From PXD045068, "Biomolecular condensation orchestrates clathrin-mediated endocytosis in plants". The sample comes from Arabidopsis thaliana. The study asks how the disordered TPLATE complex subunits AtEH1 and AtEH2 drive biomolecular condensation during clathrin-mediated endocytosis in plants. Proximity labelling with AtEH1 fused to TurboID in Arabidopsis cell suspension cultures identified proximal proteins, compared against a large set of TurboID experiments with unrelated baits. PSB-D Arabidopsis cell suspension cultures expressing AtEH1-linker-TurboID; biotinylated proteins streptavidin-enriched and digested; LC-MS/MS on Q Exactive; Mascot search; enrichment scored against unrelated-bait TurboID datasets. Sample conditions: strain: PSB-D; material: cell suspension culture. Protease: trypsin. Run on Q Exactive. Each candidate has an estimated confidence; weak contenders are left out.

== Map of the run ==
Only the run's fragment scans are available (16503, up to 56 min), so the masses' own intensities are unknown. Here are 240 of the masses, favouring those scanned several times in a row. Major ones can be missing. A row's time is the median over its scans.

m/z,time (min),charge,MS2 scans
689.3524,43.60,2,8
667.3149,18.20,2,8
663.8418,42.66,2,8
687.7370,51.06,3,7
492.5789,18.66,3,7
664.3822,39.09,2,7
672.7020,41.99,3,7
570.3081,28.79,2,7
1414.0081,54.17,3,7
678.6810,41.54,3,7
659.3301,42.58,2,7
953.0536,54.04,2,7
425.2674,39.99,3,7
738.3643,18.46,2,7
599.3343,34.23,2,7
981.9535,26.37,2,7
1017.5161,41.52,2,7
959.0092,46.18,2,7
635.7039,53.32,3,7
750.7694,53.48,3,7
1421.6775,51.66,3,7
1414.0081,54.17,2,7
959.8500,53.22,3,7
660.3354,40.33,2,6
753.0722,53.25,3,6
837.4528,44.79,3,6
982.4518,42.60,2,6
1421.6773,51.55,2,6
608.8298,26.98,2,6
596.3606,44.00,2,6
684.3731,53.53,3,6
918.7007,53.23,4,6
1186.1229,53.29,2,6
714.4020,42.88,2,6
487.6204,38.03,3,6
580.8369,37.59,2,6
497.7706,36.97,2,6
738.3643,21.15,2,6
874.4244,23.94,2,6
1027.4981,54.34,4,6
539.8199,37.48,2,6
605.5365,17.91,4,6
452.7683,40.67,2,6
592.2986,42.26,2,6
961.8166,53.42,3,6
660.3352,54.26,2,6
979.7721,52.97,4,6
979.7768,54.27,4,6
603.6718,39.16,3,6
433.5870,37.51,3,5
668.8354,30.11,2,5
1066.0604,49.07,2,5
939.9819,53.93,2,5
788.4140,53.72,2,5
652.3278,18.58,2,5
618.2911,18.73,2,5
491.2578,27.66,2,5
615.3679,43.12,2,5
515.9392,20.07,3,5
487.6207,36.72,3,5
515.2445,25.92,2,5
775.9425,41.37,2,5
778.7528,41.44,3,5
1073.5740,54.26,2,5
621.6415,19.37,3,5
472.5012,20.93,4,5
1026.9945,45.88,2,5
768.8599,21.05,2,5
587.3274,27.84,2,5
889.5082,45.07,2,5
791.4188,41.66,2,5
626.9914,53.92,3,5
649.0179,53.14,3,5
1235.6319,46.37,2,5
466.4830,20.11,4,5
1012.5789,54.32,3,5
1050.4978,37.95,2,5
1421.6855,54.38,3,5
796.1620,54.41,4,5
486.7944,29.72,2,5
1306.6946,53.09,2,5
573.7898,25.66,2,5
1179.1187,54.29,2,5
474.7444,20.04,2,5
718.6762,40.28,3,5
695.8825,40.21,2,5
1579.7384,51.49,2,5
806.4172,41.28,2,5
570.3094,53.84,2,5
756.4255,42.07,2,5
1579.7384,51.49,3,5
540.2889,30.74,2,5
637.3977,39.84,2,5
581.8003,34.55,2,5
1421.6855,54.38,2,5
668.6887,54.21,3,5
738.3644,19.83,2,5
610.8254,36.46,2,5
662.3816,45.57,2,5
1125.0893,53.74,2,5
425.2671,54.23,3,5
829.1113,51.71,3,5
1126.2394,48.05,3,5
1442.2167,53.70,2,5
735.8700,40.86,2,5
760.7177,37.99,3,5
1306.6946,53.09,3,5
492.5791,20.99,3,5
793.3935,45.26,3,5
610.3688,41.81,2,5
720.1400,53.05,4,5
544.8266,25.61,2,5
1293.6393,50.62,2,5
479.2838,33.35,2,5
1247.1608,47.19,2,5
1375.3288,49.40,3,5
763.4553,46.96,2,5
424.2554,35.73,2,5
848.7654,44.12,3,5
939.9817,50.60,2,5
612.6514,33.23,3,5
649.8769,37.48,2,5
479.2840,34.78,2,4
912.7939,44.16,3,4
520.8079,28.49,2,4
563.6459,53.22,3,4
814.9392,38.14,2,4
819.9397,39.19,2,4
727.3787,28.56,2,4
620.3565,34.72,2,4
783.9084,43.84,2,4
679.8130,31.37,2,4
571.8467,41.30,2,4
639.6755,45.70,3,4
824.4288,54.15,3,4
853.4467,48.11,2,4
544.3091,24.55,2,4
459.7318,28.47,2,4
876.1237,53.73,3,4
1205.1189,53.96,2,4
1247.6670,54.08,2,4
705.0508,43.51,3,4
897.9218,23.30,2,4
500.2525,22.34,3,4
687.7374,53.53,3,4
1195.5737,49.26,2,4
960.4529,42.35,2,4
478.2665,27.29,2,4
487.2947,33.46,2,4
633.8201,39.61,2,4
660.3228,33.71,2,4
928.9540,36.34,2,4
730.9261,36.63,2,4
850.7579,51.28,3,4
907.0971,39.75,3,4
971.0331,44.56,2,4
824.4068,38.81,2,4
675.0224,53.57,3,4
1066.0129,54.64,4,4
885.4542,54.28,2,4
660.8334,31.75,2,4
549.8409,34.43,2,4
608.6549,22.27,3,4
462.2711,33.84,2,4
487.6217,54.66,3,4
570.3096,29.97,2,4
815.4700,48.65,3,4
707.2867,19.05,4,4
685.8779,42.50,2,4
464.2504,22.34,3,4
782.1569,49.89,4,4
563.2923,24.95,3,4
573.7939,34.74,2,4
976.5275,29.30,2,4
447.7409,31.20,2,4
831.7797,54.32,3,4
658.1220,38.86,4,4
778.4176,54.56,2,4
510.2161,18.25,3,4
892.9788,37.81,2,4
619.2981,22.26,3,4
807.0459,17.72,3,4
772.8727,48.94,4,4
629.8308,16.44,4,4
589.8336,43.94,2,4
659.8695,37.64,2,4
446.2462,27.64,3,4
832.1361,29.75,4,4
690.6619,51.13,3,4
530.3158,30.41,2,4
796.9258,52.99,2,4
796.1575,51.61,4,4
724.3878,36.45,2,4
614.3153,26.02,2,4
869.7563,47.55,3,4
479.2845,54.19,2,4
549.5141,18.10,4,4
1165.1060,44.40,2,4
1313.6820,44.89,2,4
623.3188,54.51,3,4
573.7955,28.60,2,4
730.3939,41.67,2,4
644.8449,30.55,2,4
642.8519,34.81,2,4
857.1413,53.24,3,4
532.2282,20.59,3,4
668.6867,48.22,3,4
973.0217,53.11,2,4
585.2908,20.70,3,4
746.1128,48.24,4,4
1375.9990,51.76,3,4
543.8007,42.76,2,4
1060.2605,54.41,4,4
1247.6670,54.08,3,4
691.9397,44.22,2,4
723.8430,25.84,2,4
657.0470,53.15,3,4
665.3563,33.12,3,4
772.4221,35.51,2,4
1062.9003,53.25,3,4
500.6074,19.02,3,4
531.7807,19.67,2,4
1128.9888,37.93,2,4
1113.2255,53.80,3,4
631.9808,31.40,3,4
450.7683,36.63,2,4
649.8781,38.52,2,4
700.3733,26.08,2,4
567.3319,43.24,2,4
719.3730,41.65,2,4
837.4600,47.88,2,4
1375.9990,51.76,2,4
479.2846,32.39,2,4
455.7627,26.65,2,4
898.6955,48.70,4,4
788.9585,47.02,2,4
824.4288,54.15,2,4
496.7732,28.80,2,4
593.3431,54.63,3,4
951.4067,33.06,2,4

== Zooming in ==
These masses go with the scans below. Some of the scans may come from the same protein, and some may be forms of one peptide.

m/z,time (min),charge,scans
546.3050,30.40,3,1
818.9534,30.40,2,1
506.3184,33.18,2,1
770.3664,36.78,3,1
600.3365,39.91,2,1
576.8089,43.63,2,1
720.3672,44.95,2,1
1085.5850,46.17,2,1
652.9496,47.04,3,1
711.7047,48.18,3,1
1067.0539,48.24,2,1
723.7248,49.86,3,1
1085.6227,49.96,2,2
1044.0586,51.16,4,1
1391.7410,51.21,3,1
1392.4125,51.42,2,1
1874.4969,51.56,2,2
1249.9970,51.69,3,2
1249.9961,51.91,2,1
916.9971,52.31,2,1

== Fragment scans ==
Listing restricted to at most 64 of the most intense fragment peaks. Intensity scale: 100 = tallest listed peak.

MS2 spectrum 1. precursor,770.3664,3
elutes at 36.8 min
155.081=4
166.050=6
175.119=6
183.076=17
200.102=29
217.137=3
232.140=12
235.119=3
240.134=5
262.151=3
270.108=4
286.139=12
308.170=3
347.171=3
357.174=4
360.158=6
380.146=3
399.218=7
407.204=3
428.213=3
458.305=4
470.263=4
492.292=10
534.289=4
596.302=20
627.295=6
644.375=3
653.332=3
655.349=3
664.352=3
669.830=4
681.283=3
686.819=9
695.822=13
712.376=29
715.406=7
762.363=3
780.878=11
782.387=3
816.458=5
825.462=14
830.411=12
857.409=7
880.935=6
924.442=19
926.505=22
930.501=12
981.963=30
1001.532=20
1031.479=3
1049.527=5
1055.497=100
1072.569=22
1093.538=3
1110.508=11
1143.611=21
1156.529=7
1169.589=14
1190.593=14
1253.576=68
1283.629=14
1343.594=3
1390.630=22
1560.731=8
Likeliest peptide: AQFDSTVGIHPSSAEEFVTMR
Posterior probability: 99%
Source protein: Glutathione reductase, cytosolic (At3g24170, P48641)
Interpreted peaks: [(1055.497, "y19++"), (1253.576, "y11"), (981.963, "y18++"), (200.102, "b2"), (1390.630, "y12"), (924.442, "y17++"), (183.076, "b2-NH3"), (695.822, "y12++"), (830.411, "y15++"), (780.878, "y14++"), (686.819, "y12-H2O++"), (1560.731, "y14"), (1156.529, "y10"), (627.295, "y11++"), (880.935, "y16++"), (175.119, "y1"), (347.171, "b3"), (782.387, "y6"), (308.170, "int. GIH"), (235.119, "int. HP"), (407.204, "y3")]

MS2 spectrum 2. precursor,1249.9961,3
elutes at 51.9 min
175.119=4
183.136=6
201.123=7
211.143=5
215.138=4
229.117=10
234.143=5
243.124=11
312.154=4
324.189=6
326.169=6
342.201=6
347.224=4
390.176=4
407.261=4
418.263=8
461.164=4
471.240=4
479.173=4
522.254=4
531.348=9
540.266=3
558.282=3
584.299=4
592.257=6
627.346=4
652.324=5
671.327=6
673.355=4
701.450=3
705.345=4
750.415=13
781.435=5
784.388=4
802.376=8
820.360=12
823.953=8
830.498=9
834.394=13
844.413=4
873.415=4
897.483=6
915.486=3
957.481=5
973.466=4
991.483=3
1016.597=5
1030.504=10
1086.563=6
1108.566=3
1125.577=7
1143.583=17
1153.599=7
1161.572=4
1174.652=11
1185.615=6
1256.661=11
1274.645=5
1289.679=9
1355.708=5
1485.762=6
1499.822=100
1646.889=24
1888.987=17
Likeliest peptide: EVIESFDPLIITQASTINQFPLDASSVEAVLAISK selected as M+2
Posterior probability: 95%
Source protein: Anamorsin homolog (At5g18400, Q8L7Z3)
Interpreted peaks: [(1499.822, "y15"), (1646.889, "y16"), (1888.987, "y18"), (1143.583, "b10"), (750.415, "y15++"), (820.360, "b7"), (1256.661, "b11"), (1174.652, "y12"), (1030.504, "b9"), (229.117, "b2"), (1289.679, "y13"), (531.348, "y5"), (830.498, "y8"), (823.953, "y16++"), (418.263, "y4"), (1125.577, "b10-H2O"), (201.123, "a2"), (1485.762, "b13"), (326.169, "int. DPL"), (1086.563, "y21-H2O++"), (324.189, "b3-H2O"), (342.201, "b3"), (234.143, "y2"), (1016.597, "y10"), (211.143, "int. PL"), (471.240, "b4"), (479.173, "int. ESFD"), (390.176, "int. NQF"), (705.345, "b6"), (347.224, "y3"), (215.138, "int. IT"), (558.282, "b5"), (540.266, "b5-H2O"), (701.450, "y7")]

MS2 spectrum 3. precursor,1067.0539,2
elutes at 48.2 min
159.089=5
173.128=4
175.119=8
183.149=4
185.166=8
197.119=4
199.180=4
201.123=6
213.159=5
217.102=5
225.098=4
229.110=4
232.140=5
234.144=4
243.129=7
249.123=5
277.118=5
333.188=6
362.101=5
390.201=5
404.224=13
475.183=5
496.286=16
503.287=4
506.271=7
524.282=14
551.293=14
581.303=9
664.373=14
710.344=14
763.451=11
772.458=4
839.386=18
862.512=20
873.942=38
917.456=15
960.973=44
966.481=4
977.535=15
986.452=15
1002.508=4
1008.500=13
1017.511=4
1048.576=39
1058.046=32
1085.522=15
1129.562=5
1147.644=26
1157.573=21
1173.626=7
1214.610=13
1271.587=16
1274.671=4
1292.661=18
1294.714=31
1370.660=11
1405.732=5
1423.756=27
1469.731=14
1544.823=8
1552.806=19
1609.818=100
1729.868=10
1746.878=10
Likeliest peptide: VISSHGEEFVADVVLFATGR
Posterior probability: 99%
Source protein: Glutathione reductase, cytosolic (At3g24170, P48641)
Interpreted peaks: [(1609.818, "y15"), (960.973, "y18++"), (1048.576, "y10"), (873.942, "y16++"), (1058.046, "precursor-H2O++"), (1294.714, "y12"), (1423.756, "y13"), (1147.644, "y11"), (862.512, "y8"), (1552.806, "y14"), (839.386, "b8"), (496.286, "a5"), (1271.587, "b12"), (1085.522, "b10"), (986.452, "b9"), (917.456, "y17++"), (977.535, "y9"), (551.293, "y5"), (524.282, "b5"), (664.373, "y6"), (710.344, "b7"), (1469.731, "b14"), (404.224, "y4"), (1370.660, "b13"), (763.451, "y7"), (1746.878, "y16"), (1729.868, "b16"), (581.303, "b6"), (185.166, "a2"), (175.119, "y1"), (506.271, "b5-H2O"), (201.123, "int. IS"), (333.188, "y3"), (213.159, "b2"), (277.118, "int. EF"), (232.140, "y2"), (249.123, "int. EF-CO"), (1405.732, "y13-H2O"), (225.098, "int. SH"), (1017.511, "y19++"), (173.128, "int. IS-CO")]

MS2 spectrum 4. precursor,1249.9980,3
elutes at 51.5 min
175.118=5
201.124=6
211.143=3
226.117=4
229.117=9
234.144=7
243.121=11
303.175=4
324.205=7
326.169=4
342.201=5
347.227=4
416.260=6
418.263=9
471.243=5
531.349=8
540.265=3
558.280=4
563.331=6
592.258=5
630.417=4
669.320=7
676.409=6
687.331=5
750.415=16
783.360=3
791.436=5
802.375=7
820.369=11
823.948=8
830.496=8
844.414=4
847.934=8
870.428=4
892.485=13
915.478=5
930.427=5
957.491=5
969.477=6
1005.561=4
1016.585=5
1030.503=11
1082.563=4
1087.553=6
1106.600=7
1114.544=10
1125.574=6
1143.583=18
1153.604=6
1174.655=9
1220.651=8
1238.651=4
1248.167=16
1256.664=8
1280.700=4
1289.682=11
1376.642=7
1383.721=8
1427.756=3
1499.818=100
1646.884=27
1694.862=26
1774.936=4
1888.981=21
Likeliest peptide: EVIESFDPLIITQASTINQFPLDASSVEAVLAISK selected as M+2
Posterior probability: 95%
Source protein: Anamorsin homolog (At5g18400, Q8L7Z3)
Interpreted peaks: [(1499.818, "y15"), (1646.884, "y16"), (1888.981, "y18"), (1143.583, "b10"), (750.415, "y15++"), (820.369, "b7"), (1030.503, "b9"), (1289.682, "y13"), (1174.655, "y12"), (229.117, "b2"), (418.263, "y4"), (823.948, "y16++"), (1256.664, "b11"), (531.349, "y5"), (830.496, "y8"), (234.144, "y2"), (201.124, "a2"), (1125.574, "b10-H2O"), (471.243, "b4"), (342.201, "b3"), (1016.585, "y10"), (687.331, "b6-H2O"), (326.169, "int. DPL"), (1238.651, "b11-H2O"), (1774.936, "y17"), (558.280, "b5"), (347.227, "y3"), (630.417, "y6"), (540.265, "b5-H2O"), (211.143, "int. PL")]

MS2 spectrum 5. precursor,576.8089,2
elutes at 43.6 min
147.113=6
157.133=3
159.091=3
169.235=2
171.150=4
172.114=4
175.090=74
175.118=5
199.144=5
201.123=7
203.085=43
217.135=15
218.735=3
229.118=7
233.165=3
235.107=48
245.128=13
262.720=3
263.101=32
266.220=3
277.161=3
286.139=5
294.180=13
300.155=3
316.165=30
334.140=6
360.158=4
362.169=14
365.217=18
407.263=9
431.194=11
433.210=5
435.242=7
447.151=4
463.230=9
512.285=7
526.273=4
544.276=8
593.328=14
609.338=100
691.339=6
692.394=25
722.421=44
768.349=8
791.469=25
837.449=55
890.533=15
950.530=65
Likeliest peptide: AMLDIPFAFK
Posterior probability: 99%
Source protein: Formin-like protein 1 (FH1, Q9SE97)
Interpreted peaks: [(609.338, "y5"), (175.090, "a2"), (950.530, "y8"), (837.449, "y7"), (722.421, "y6"), (203.085, "b2"), (316.165, "b3"), (365.217, "y3"), (217.135, "int. ML-CO"), (245.128, "int. ML"), (294.180, "y2"), (431.194, "b4"), (463.230, "int. PFAF"), (544.276, "b5"), (229.118, "int. LD"), (201.123, "int. LD-CO"), (512.285, "y4"), (147.113, "y1"), (360.158, "int. MLD"), (526.273, "b5-H2O")]

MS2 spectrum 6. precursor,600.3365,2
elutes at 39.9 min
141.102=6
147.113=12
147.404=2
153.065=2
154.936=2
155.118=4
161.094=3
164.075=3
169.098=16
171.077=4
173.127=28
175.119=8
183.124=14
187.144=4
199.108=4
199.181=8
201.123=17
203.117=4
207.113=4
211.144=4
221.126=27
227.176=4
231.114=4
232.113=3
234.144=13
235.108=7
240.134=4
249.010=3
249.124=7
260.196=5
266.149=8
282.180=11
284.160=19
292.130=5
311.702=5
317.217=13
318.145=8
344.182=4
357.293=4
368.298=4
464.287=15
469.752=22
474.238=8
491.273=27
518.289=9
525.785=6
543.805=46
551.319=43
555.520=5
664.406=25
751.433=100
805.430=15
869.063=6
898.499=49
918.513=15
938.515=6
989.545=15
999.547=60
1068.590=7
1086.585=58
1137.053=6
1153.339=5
Likeliest peptide: LSTFSLSFGIK
Posterior probability: 99%
Source protein: Anamorsin homolog (At5g18400, Q8L7Z3)
Interpreted peaks: [(751.433, "y7"), (999.547, "y9"), (1086.585, "y10"), (898.499, "y8"), (551.319, "y5"), (173.127, "a2"), (221.126, "int. TF-CO"), (491.273, "y9-H2O++"), (664.406, "y6"), (284.160, "b3-H2O"), (201.123, "b2"), (464.287, "y4"), (317.217, "y3"), (147.113, "y1"), (235.108, "int. FS"), (249.124, "int. TF"), (260.196, "y2"), (292.130, "int. SFG"), (231.114, "int. TF-H2O"), (207.113, "int. FS-CO")]
Likely interfering peptide: IPAITEILDSK (2+), giving b2 211.144, y2 234.144, b3 282.180, y7 805.430, y8 918.513, y9 989.545

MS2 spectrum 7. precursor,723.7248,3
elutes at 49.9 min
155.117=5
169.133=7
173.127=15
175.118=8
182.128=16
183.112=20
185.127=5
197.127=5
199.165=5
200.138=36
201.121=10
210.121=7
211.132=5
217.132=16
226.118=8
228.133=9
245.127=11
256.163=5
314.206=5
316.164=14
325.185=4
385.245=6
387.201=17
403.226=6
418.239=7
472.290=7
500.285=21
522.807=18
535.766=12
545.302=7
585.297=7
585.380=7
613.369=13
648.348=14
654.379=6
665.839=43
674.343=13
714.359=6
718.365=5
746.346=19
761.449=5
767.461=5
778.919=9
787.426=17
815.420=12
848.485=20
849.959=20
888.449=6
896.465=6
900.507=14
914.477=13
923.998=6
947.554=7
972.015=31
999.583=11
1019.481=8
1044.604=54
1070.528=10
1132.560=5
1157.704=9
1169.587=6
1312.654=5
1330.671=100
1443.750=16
Likeliest peptide: RMEESIPQVVVLLEAAVER selected as M+1
Posterior probability: 90%
Source protein: Conserved oligomeric Golgi complex subunit 7 (COG7, Q9FGN0)
Interpreted peaks: [(500.285, "y9++"), (746.346, "b6"), (787.426, "y7"), (900.507, "y8"), (674.343, "y6"), (535.766, "b9++"), (999.583, "y9"), (1070.528, "b9"), (175.118, "y1"), (585.297, "b10++"), (545.302, "y5"), (654.379, "y12-H2O++"), (1169.587, "b10"), (923.998, "b17-H2O++"), (403.226, "y3")]

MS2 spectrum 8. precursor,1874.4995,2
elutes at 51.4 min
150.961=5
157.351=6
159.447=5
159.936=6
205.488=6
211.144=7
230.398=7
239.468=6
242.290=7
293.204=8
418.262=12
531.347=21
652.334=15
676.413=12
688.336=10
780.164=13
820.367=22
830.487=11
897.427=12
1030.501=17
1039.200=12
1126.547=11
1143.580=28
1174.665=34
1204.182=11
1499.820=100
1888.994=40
Likeliest peptide: EVIESFDPLIITQASTINQFPLDASSVEAVLAISK selected as M+2
Posterior probability: 85%
Source protein: Anamorsin homolog (At5g18400, Q8L7Z3)
Interpreted peaks: [(1499.820, "y15"), (1888.994, "y18"), (1174.665, "y12"), (1143.580, "b10"), (820.367, "b7"), (531.347, "y5"), (1030.501, "b9"), (418.262, "y4"), (830.487, "y8"), (211.144, "int. PL")]

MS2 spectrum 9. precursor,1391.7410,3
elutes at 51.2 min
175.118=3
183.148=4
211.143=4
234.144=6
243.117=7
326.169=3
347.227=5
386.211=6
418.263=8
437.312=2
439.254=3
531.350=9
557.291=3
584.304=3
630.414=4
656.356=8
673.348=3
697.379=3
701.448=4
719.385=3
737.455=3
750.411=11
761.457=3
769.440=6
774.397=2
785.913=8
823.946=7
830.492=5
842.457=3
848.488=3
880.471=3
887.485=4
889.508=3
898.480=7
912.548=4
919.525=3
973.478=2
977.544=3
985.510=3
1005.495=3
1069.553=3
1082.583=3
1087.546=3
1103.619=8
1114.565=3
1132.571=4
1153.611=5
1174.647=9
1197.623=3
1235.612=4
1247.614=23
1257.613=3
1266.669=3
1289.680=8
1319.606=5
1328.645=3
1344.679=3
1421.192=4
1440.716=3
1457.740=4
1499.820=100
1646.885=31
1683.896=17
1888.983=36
Likeliest peptide: ELGKEVIESFDPLIITQASTINQFPLDASSVEAVLAISK
Posterior probability: 99%
Source protein: Anamorsin homolog (At5g18400, Q8L7Z3)
Interpreted peaks: [(1499.820, "y15"), (1888.983, "y18"), (1646.885, "y16"), (1247.614, "b11"), (1683.896, "b15"), (750.411, "y15++"), (531.350, "y5"), (1174.647, "y12"), (418.263, "y4"), (656.356, "b6"), (1103.619, "y11"), (1289.680, "y13"), (785.913, "b14++"), (898.480, "b8"), (823.946, "y16++"), (234.144, "y2"), (769.440, "b7"), (830.492, "y8"), (347.227, "y3"), (183.148, "int. PL-CO"), (1457.740, "b13"), (701.448, "y7"), (630.414, "y6"), (211.143, "int. PL"), (1132.571, "b10"), (985.510, "b9"), (842.457, "b15++"), (326.169, "int. DPL"), (1440.716, "b13-NH3"), (1114.565, "b10-H2O"), (439.254, "int. DPLI"), (557.291, "b5"), (880.471, "b8-H2O"), (437.312, "int. PLII")]

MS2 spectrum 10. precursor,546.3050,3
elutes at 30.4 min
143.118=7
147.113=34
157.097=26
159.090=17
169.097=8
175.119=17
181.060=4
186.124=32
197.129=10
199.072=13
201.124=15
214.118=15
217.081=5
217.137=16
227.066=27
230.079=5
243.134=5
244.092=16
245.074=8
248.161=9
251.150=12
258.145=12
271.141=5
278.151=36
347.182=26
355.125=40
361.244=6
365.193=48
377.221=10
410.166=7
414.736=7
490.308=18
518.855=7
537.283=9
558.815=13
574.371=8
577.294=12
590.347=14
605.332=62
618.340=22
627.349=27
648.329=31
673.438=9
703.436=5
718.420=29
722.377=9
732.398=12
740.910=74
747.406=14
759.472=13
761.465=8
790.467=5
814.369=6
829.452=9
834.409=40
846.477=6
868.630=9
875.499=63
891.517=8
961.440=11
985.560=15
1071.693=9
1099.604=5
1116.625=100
Likeliest peptide: GVNLHPQTSLTQLTK
Posterior probability: 99%
Source protein: Glutathione reductase, cytosolic (At3g24170, P48641)
Interpreted peaks: [(1116.625, "y10"), (740.910, "y13++"), (365.193, "b7-NH3++"), (147.113, "y1"), (627.349, "y11++"), (157.097, "b2"), (618.340, "b6"), (590.347, "y5"), (558.815, "y10++"), (732.398, "y13-NH3++"), (248.161, "y2"), (891.517, "y8"), (361.244, "y3"), (790.467, "y7"), (271.141, "b3"), (1099.604, "y10-NH3"), (703.436, "y6")]

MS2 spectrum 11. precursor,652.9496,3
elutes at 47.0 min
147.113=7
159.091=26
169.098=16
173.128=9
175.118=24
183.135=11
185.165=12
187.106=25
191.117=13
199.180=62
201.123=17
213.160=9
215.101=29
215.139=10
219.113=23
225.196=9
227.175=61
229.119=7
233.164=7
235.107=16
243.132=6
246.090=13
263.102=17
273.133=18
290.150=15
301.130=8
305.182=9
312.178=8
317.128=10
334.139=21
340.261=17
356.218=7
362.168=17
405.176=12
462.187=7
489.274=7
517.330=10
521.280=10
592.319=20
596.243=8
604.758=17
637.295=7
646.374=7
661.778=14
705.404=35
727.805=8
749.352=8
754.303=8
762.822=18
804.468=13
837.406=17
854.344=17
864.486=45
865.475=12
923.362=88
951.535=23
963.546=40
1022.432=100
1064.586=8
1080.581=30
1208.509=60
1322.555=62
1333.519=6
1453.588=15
Likeliest peptide: unassigned

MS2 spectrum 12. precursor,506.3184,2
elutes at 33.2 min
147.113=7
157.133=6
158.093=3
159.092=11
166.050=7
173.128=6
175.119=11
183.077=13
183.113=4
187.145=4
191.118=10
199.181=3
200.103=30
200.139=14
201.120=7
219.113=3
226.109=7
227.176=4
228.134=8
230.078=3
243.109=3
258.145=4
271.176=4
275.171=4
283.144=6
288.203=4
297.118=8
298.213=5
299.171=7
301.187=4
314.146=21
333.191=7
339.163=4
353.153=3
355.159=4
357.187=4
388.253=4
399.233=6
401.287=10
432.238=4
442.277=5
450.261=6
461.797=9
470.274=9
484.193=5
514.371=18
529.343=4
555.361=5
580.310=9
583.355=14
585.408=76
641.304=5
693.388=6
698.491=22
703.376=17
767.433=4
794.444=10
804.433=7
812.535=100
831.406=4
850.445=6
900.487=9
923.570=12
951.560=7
Likeliest peptide: AQNIAILLR
Posterior probability: 99%
Source protein: Formin-like protein 1 (FH1, Q9SE97)
Interpreted peaks: [(812.535, "y7"), (585.408, "y5"), (200.103, "b2"), (698.491, "y6"), (314.146, "b3"), (514.371, "y4"), (200.139, "int. NI-CO"), (183.077, "b2-NH3"), (923.570, "y8-NH3"), (175.119, "y1"), (401.287, "y3"), (297.118, "b3-NH3"), (228.134, "int. NI"), (299.171, "int. NIA"), (298.213, "int. IAI"), (227.176, "int. IL"), (271.176, "y2-NH3"), (288.203, "y2"), (243.109, "int. QN"), (199.181, "int. IL-CO"), (158.093, "y1-NH3")]
Likely interfering peptide: REAILPSVVYIQK (3+), giving y1 147.113, y2 275.171, b3 357.187, y3 388.253, b4 470.274, b5 583.355

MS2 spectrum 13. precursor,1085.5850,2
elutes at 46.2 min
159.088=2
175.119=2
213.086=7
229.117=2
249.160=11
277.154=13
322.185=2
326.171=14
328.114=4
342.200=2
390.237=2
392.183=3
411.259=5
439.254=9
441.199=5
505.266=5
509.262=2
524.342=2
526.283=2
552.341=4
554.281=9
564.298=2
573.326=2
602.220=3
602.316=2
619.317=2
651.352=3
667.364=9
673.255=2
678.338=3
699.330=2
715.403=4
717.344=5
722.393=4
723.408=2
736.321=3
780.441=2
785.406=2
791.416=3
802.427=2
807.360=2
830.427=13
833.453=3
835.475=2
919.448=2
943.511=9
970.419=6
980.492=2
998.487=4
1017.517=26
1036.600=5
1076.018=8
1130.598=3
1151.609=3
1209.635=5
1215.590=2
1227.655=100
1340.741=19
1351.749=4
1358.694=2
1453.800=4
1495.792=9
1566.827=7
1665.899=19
Likeliest peptide: LYIDPDLLPLPELNTSQTK
Posterior probability: 99%
Source protein: Protein ECERIFERUM 16 (CER16, F4K8S5)
Interpreted peaks: [(1227.655, "y11"), (1017.517, "y9"), (1340.741, "y12"), (1665.899, "y15"), (326.171, "int. IDP"), (830.427, "b7"), (277.154, "b2"), (249.160, "a2"), (943.511, "b8"), (439.254, "int. PDLL"), (213.086, "int. DP"), (441.199, "int. IDPD"), (505.266, "b4"), (717.344, "b6"), (1209.635, "y11-H2O"), (328.114, "int. DPD"), (1130.598, "y10"), (791.416, "y7"), (833.453, "y15++"), (678.338, "y6"), (392.183, "int. YID"), (390.237, "b3"), (602.316, "b5"), (699.330, "b6-H2O"), (342.200, "int. DLL"), (802.427, "a7"), (564.298, "y5"), (509.262, "y9++"), (229.117, "int. ID")]

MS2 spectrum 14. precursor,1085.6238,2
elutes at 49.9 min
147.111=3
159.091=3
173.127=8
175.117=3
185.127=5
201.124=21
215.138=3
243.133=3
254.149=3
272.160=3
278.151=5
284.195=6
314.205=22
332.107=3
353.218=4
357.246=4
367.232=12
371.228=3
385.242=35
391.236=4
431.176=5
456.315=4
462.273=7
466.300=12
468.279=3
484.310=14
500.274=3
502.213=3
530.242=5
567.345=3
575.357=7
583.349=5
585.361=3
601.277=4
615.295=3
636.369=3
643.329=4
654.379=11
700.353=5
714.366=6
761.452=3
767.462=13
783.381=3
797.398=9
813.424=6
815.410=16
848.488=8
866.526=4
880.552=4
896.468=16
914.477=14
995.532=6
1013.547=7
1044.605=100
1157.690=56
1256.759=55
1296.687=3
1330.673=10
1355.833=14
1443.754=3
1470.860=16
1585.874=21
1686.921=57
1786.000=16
Likeliest peptide: TVLAVTDDVVLPVSSVLAIMK
Posterior probability: 99%
Source protein: Anamorsin homolog (At5g18400, Q8L7Z3)
Interpreted peaks: [(1044.605, "y10"), (1686.921, "y16"), (1157.690, "y11"), (1256.759, "y12"), (385.242, "b4"), (314.205, "b3"), (201.124, "b2"), (1585.874, "y15"), (815.410, "b8"), (1786.000, "y17"), (896.468, "b9-H2O"), (1470.860, "y14"), (484.310, "b5"), (914.477, "b9"), (1355.833, "y13"), (466.300, "b5-H2O"), (367.232, "b4-H2O"), (797.398, "b8-H2O"), (173.127, "a2"), (848.488, "y8"), (1013.547, "b10"), (575.357, "y5"), (462.273, "y4"), (995.532, "b10-H2O"), (284.195, "int. VLA"), (431.176, "int. VTDD"), (278.151, "y2"), (185.127, "int. LA"), (456.315, "a5"), (357.246, "a4"), (391.236, "y3"), (585.361, "b6"), (147.111, "y1"), (761.452, "y7"), (567.345, "b6-H2O"), (371.228, "int. SVLA"), (332.107, "int. TDD"), (254.149, "int. AVT-H2O"), (272.160, "int. AVT")]

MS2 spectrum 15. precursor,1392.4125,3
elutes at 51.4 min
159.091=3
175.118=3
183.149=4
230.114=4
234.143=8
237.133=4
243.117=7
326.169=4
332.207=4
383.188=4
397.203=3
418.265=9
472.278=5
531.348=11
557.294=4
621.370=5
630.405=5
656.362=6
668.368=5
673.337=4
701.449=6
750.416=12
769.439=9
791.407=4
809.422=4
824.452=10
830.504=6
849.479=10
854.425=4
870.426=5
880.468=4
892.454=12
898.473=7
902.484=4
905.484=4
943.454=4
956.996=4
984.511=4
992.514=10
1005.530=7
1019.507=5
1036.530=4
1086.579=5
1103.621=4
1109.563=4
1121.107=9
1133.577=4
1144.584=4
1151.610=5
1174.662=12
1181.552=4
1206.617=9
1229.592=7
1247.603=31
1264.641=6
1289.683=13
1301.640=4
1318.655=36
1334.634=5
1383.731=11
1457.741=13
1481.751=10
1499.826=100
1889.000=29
Likeliest peptide: ELGKEVIESFDPLIITQASTINQFPLDASSVEAVLAISK selected as M+2
Posterior probability: 85%
Source protein: Anamorsin homolog (At5g18400, Q8L7Z3)
Interpreted peaks: [(1499.826, "y15"), (1247.603, "b11"), (1889.000, "y18"), (1457.741, "b13"), (1289.683, "y13"), (750.416, "y15++"), (1174.662, "y12"), (531.348, "y5"), (769.439, "b7"), (418.265, "y4"), (234.143, "y2"), (1229.592, "b11-H2O"), (898.473, "b8"), (830.504, "y8"), (656.362, "b6"), (701.449, "y7"), (1086.579, "b20++"), (880.468, "b8-H2O"), (1103.621, "y11"), (326.169, "int. DPL"), (557.294, "b5"), (230.114, "int. TQ")]

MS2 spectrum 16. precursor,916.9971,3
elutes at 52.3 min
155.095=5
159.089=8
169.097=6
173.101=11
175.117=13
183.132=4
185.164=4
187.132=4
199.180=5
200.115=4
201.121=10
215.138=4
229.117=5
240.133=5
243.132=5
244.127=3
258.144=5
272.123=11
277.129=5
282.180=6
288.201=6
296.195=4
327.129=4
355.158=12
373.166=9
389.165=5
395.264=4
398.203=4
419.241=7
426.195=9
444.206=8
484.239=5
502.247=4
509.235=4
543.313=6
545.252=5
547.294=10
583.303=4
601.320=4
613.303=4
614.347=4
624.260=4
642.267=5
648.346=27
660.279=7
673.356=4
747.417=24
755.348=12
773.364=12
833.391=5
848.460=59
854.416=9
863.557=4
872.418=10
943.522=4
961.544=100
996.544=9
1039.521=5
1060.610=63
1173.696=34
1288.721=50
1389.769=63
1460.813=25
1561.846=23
Likeliest peptide: no confident match

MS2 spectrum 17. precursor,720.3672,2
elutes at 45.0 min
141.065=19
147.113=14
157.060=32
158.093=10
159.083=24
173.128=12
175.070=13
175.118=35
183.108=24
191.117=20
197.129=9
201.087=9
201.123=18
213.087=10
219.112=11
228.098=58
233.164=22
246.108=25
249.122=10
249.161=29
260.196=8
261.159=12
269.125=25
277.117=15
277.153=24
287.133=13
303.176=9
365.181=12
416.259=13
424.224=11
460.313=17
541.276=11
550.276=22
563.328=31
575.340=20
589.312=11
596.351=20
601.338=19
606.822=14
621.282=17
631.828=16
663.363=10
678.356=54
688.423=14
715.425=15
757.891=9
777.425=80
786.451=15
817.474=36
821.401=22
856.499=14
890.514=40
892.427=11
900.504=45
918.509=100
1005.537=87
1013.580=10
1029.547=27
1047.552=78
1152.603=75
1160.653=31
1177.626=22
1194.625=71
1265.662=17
Likeliest peptide: SSAFETELDSLLK
Posterior probability: 99%
Source protein: Protein ECERIFERUM 16 (CER16, F4K8S5)
Interpreted peaks: [(918.509, "y8"), (1047.552, "y9"), (1194.625, "y10"), (228.098, "b3-H2O"), (900.504, "y8-H2O"), (817.474, "y7"), (157.060, "b2-H2O"), (1029.547, "y9-H2O"), (246.108, "b3"), (575.340, "y5"), (1265.662, "y11"), (460.313, "y4"), (688.423, "y6"), (147.113, "y1"), (175.070, "b2"), (260.196, "y2")]

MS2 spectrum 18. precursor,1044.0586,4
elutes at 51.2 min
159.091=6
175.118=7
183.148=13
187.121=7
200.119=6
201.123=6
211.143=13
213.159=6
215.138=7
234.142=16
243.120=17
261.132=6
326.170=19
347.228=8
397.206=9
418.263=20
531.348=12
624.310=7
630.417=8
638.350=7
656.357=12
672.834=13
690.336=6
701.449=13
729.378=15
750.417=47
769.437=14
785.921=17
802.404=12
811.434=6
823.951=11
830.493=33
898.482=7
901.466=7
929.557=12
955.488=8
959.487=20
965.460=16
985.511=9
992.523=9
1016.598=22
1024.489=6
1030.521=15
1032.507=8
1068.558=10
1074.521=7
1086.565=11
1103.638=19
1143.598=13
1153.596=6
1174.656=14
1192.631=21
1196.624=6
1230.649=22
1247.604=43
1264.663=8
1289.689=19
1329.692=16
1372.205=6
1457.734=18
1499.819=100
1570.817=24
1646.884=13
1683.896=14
Same neutral mass as scan 9, in a different charge state and at about the same time. Recurring here: that scan's y8, y11, y12, y13, y15, y15++, y16 and y16++.
Likeliest peptide: ELGKEVIESFDPLIITQASTINQFPLDASSVEAVLAISK
Posterior probability: 99%
Source protein: Anamorsin homolog (At5g18400, Q8L7Z3)
Interpreted peaks: [(1499.819, "y15"), (750.417, "y15++"), (1247.604, "b11"), (830.493, "y8"), (1570.817, "b14"), (1016.598, "y10"), (418.263, "y4"), (1289.689, "y13"), (326.170, "int. DPL"), (1103.638, "y11"), (1457.734, "b13"), (785.921, "b14++"), (234.142, "y2"), (729.378, "b13++"), (769.437, "b7"), (1683.896, "b15"), (1174.656, "y12"), (1646.884, "y16"), (211.143, "int. PL"), (183.148, "int. PL-CO"), (672.834, "b12++"), (701.449, "y7"), (929.557, "y9"), (656.357, "b6"), (531.348, "y5"), (1086.565, "b20++"), (823.951, "y16++"), (397.206, "int. PLDA"), (992.523, "b18++"), (985.511, "b9"), (347.228, "y3"), (630.417, "y6"), (638.350, "b6-H2O"), (215.138, "a2"), (624.310, "b11++"), (898.482, "b8"), (201.123, "y4-NH3++"), (213.159, "int. VI")]

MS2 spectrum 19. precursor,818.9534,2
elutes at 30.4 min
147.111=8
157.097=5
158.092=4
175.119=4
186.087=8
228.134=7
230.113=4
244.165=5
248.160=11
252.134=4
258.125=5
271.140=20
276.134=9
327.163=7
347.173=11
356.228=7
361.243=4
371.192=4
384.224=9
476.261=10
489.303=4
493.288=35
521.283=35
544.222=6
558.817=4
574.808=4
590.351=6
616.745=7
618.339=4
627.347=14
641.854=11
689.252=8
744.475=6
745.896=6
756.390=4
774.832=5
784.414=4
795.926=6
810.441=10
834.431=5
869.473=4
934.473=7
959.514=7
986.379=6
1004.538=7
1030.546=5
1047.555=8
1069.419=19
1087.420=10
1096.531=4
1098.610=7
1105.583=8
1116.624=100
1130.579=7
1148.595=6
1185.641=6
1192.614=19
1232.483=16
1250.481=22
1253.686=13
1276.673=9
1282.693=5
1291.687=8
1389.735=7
Same neutral mass as scan 10, in a different charge state and at about the same time. Recurring here: scan 10's b6, y1, y2, y3, y5, y10, y10++ and y11++.
Likeliest peptide: GVNLHPQTSLTQLTK
Posterior probability: 99%
Source protein: Glutathione reductase, cytosolic (At3g24170, P48641)
Interpreted peaks: [(1116.624, "y10"), (521.283, "b5"), (493.288, "a5"), (271.140, "b3"), (627.347, "y11++"), (1253.686, "y11"), (248.160, "y2"), (810.441, "precursor-NH3++"), (476.261, "int. LHPQ"), (1276.673, "b12"), (384.224, "b4"), (1047.555, "b10"), (147.111, "y1"), (1098.610, "y10-H2O"), (1389.735, "b13"), (228.134, "int. NL"), (934.473, "b9"), (356.228, "a4"), (590.351, "y5"), (1148.595, "b11"), (745.896, "b14++"), (157.097, "b2"), (618.339, "b6"), (230.113, "int. QT"), (558.817, "y10++"), (489.303, "y4"), (574.808, "b11++"), (361.243, "y3")]

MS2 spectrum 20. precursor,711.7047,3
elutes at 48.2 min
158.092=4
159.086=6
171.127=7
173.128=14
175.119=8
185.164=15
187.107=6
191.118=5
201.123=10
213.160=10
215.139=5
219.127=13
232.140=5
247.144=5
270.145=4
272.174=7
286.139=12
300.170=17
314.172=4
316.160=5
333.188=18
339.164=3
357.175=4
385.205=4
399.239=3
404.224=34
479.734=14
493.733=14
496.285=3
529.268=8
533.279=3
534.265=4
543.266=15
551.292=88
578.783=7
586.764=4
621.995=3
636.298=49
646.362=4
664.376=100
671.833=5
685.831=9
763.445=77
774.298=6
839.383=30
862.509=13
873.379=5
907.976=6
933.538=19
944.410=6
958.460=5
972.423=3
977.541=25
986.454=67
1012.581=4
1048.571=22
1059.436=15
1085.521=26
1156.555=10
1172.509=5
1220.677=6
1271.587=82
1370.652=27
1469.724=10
The same neutral mass as scan 3, in a different charge state and at about the same time. The peaks in common include that scan's y3, y4, y5, y6, y7, y8, y9 and y10.
Likeliest peptide: VISSHGEEFVADVVLFATGR
Posterior probability: 99%
Source protein: Glutathione reductase, cytosolic (At3g24170, P48641)
Interpreted peaks: [(664.376, "y6"), (551.292, "y5"), (1271.587, "b12"), (763.445, "y7"), (986.454, "b9"), (636.298, "b12++"), (404.224, "y4"), (839.383, "b8"), (1370.652, "b13"), (1085.521, "b10"), (977.541, "y9"), (1048.571, "y10"), (333.188, "y3"), (185.164, "a2"), (543.266, "b10++"), (173.128, "int. IS-CO"), (493.733, "b9++"), (862.509, "y8"), (286.139, "int. VAD"), (213.160, "b2"), (201.123, "int. IS"), (1469.724, "b14"), (1156.555, "b11"), (685.831, "b13++"), (175.119, "y1"), (578.783, "b11++"), (958.460, "a9"), (232.140, "y2"), (247.144, "int. FV"), (316.160, "y3-NH3"), (158.092, "y1-NH3"), (646.362, "y6-H2O"), (314.172, "int. DVV"), (534.265, "y5-NH3"), (385.205, "int. VADV"), (533.279, "y5-H2O")]

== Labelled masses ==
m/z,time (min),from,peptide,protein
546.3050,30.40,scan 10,GVNLHPQTSLTQLTK,At3g24170
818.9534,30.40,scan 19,GVNLHPQTSLTQLTK,At3g24170
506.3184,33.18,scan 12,AQNIAILLR,FH1
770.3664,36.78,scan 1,AQFDSTVGIHPSSAEEFVTMR,At3g24170
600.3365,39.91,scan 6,LSTFSLSFGIK,At5g18400
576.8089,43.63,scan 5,AMLDIPFAFK,FH1
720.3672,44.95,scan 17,SSAFETELDSLLK,CER16
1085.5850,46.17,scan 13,LYIDPDLLPLPELNTSQTK,CER16
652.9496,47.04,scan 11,unassigned,-
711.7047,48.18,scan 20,VISSHGEEFVADVVLFATGR,At3g24170
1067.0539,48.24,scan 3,VISSHGEEFVADVVLFATGR,At3g24170
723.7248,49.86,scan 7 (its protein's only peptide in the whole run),RMEESIPQVVVLLEAAVER selected as M+1,COG7 (rests on one peptide)
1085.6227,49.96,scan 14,TVLAVTDDVVLPVSSVLAIMK,At5g18400
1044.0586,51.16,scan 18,ELGKEVIESFDPLIITQASTINQFPLDASSVEAVLAISK,At5g18400
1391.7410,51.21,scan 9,ELGKEVIESFDPLIITQASTINQFPLDASSVEAVLAISK,At5g18400
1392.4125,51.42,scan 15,ELGKEVIESFDPLIITQASTINQFPLDASSVEAVLAISK selected as M+2,At5g18400
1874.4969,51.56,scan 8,EVIESFDPLIITQASTINQFPLDASSVEAVLAISK selected as M+2,At5g18400
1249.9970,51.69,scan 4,EVIESFDPLIITQASTINQFPLDASSVEAVLAISK selected as M+2,At5g18400
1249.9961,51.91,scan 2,EVIESFDPLIITQASTINQFPLDASSVEAVLAISK selected as M+2,At5g18400
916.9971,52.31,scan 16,unassigned,-

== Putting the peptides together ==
- Scans 1, 3, 10, 19 and 20: 3 peptides of Glutathione reductase, cytosolic (At3g24170, P48641). These scans cover residues 258-272, 279-298 and 463-483 of its 499 residues.
- Scans 2, 4, 6, 8, 9, 14, 15 and 18: 4 peptides of Anamorsin homolog (At5g18400, Q8L7Z3). These scans cover residues 9-68 and 130-140 of its 272 residues.
- Scans 5 and 12: 2 peptides of Formin-like protein 1 (FH1, Q9SE97). These scans cover residues 670-678 and 740-749 of its 1051 residues.
- Scans 13 and 17: 2 peptides of Protein ECERIFERUM 16 (CER16, F4K8S5). These scans cover residues 185-203 and 282-294 of its 355 residues.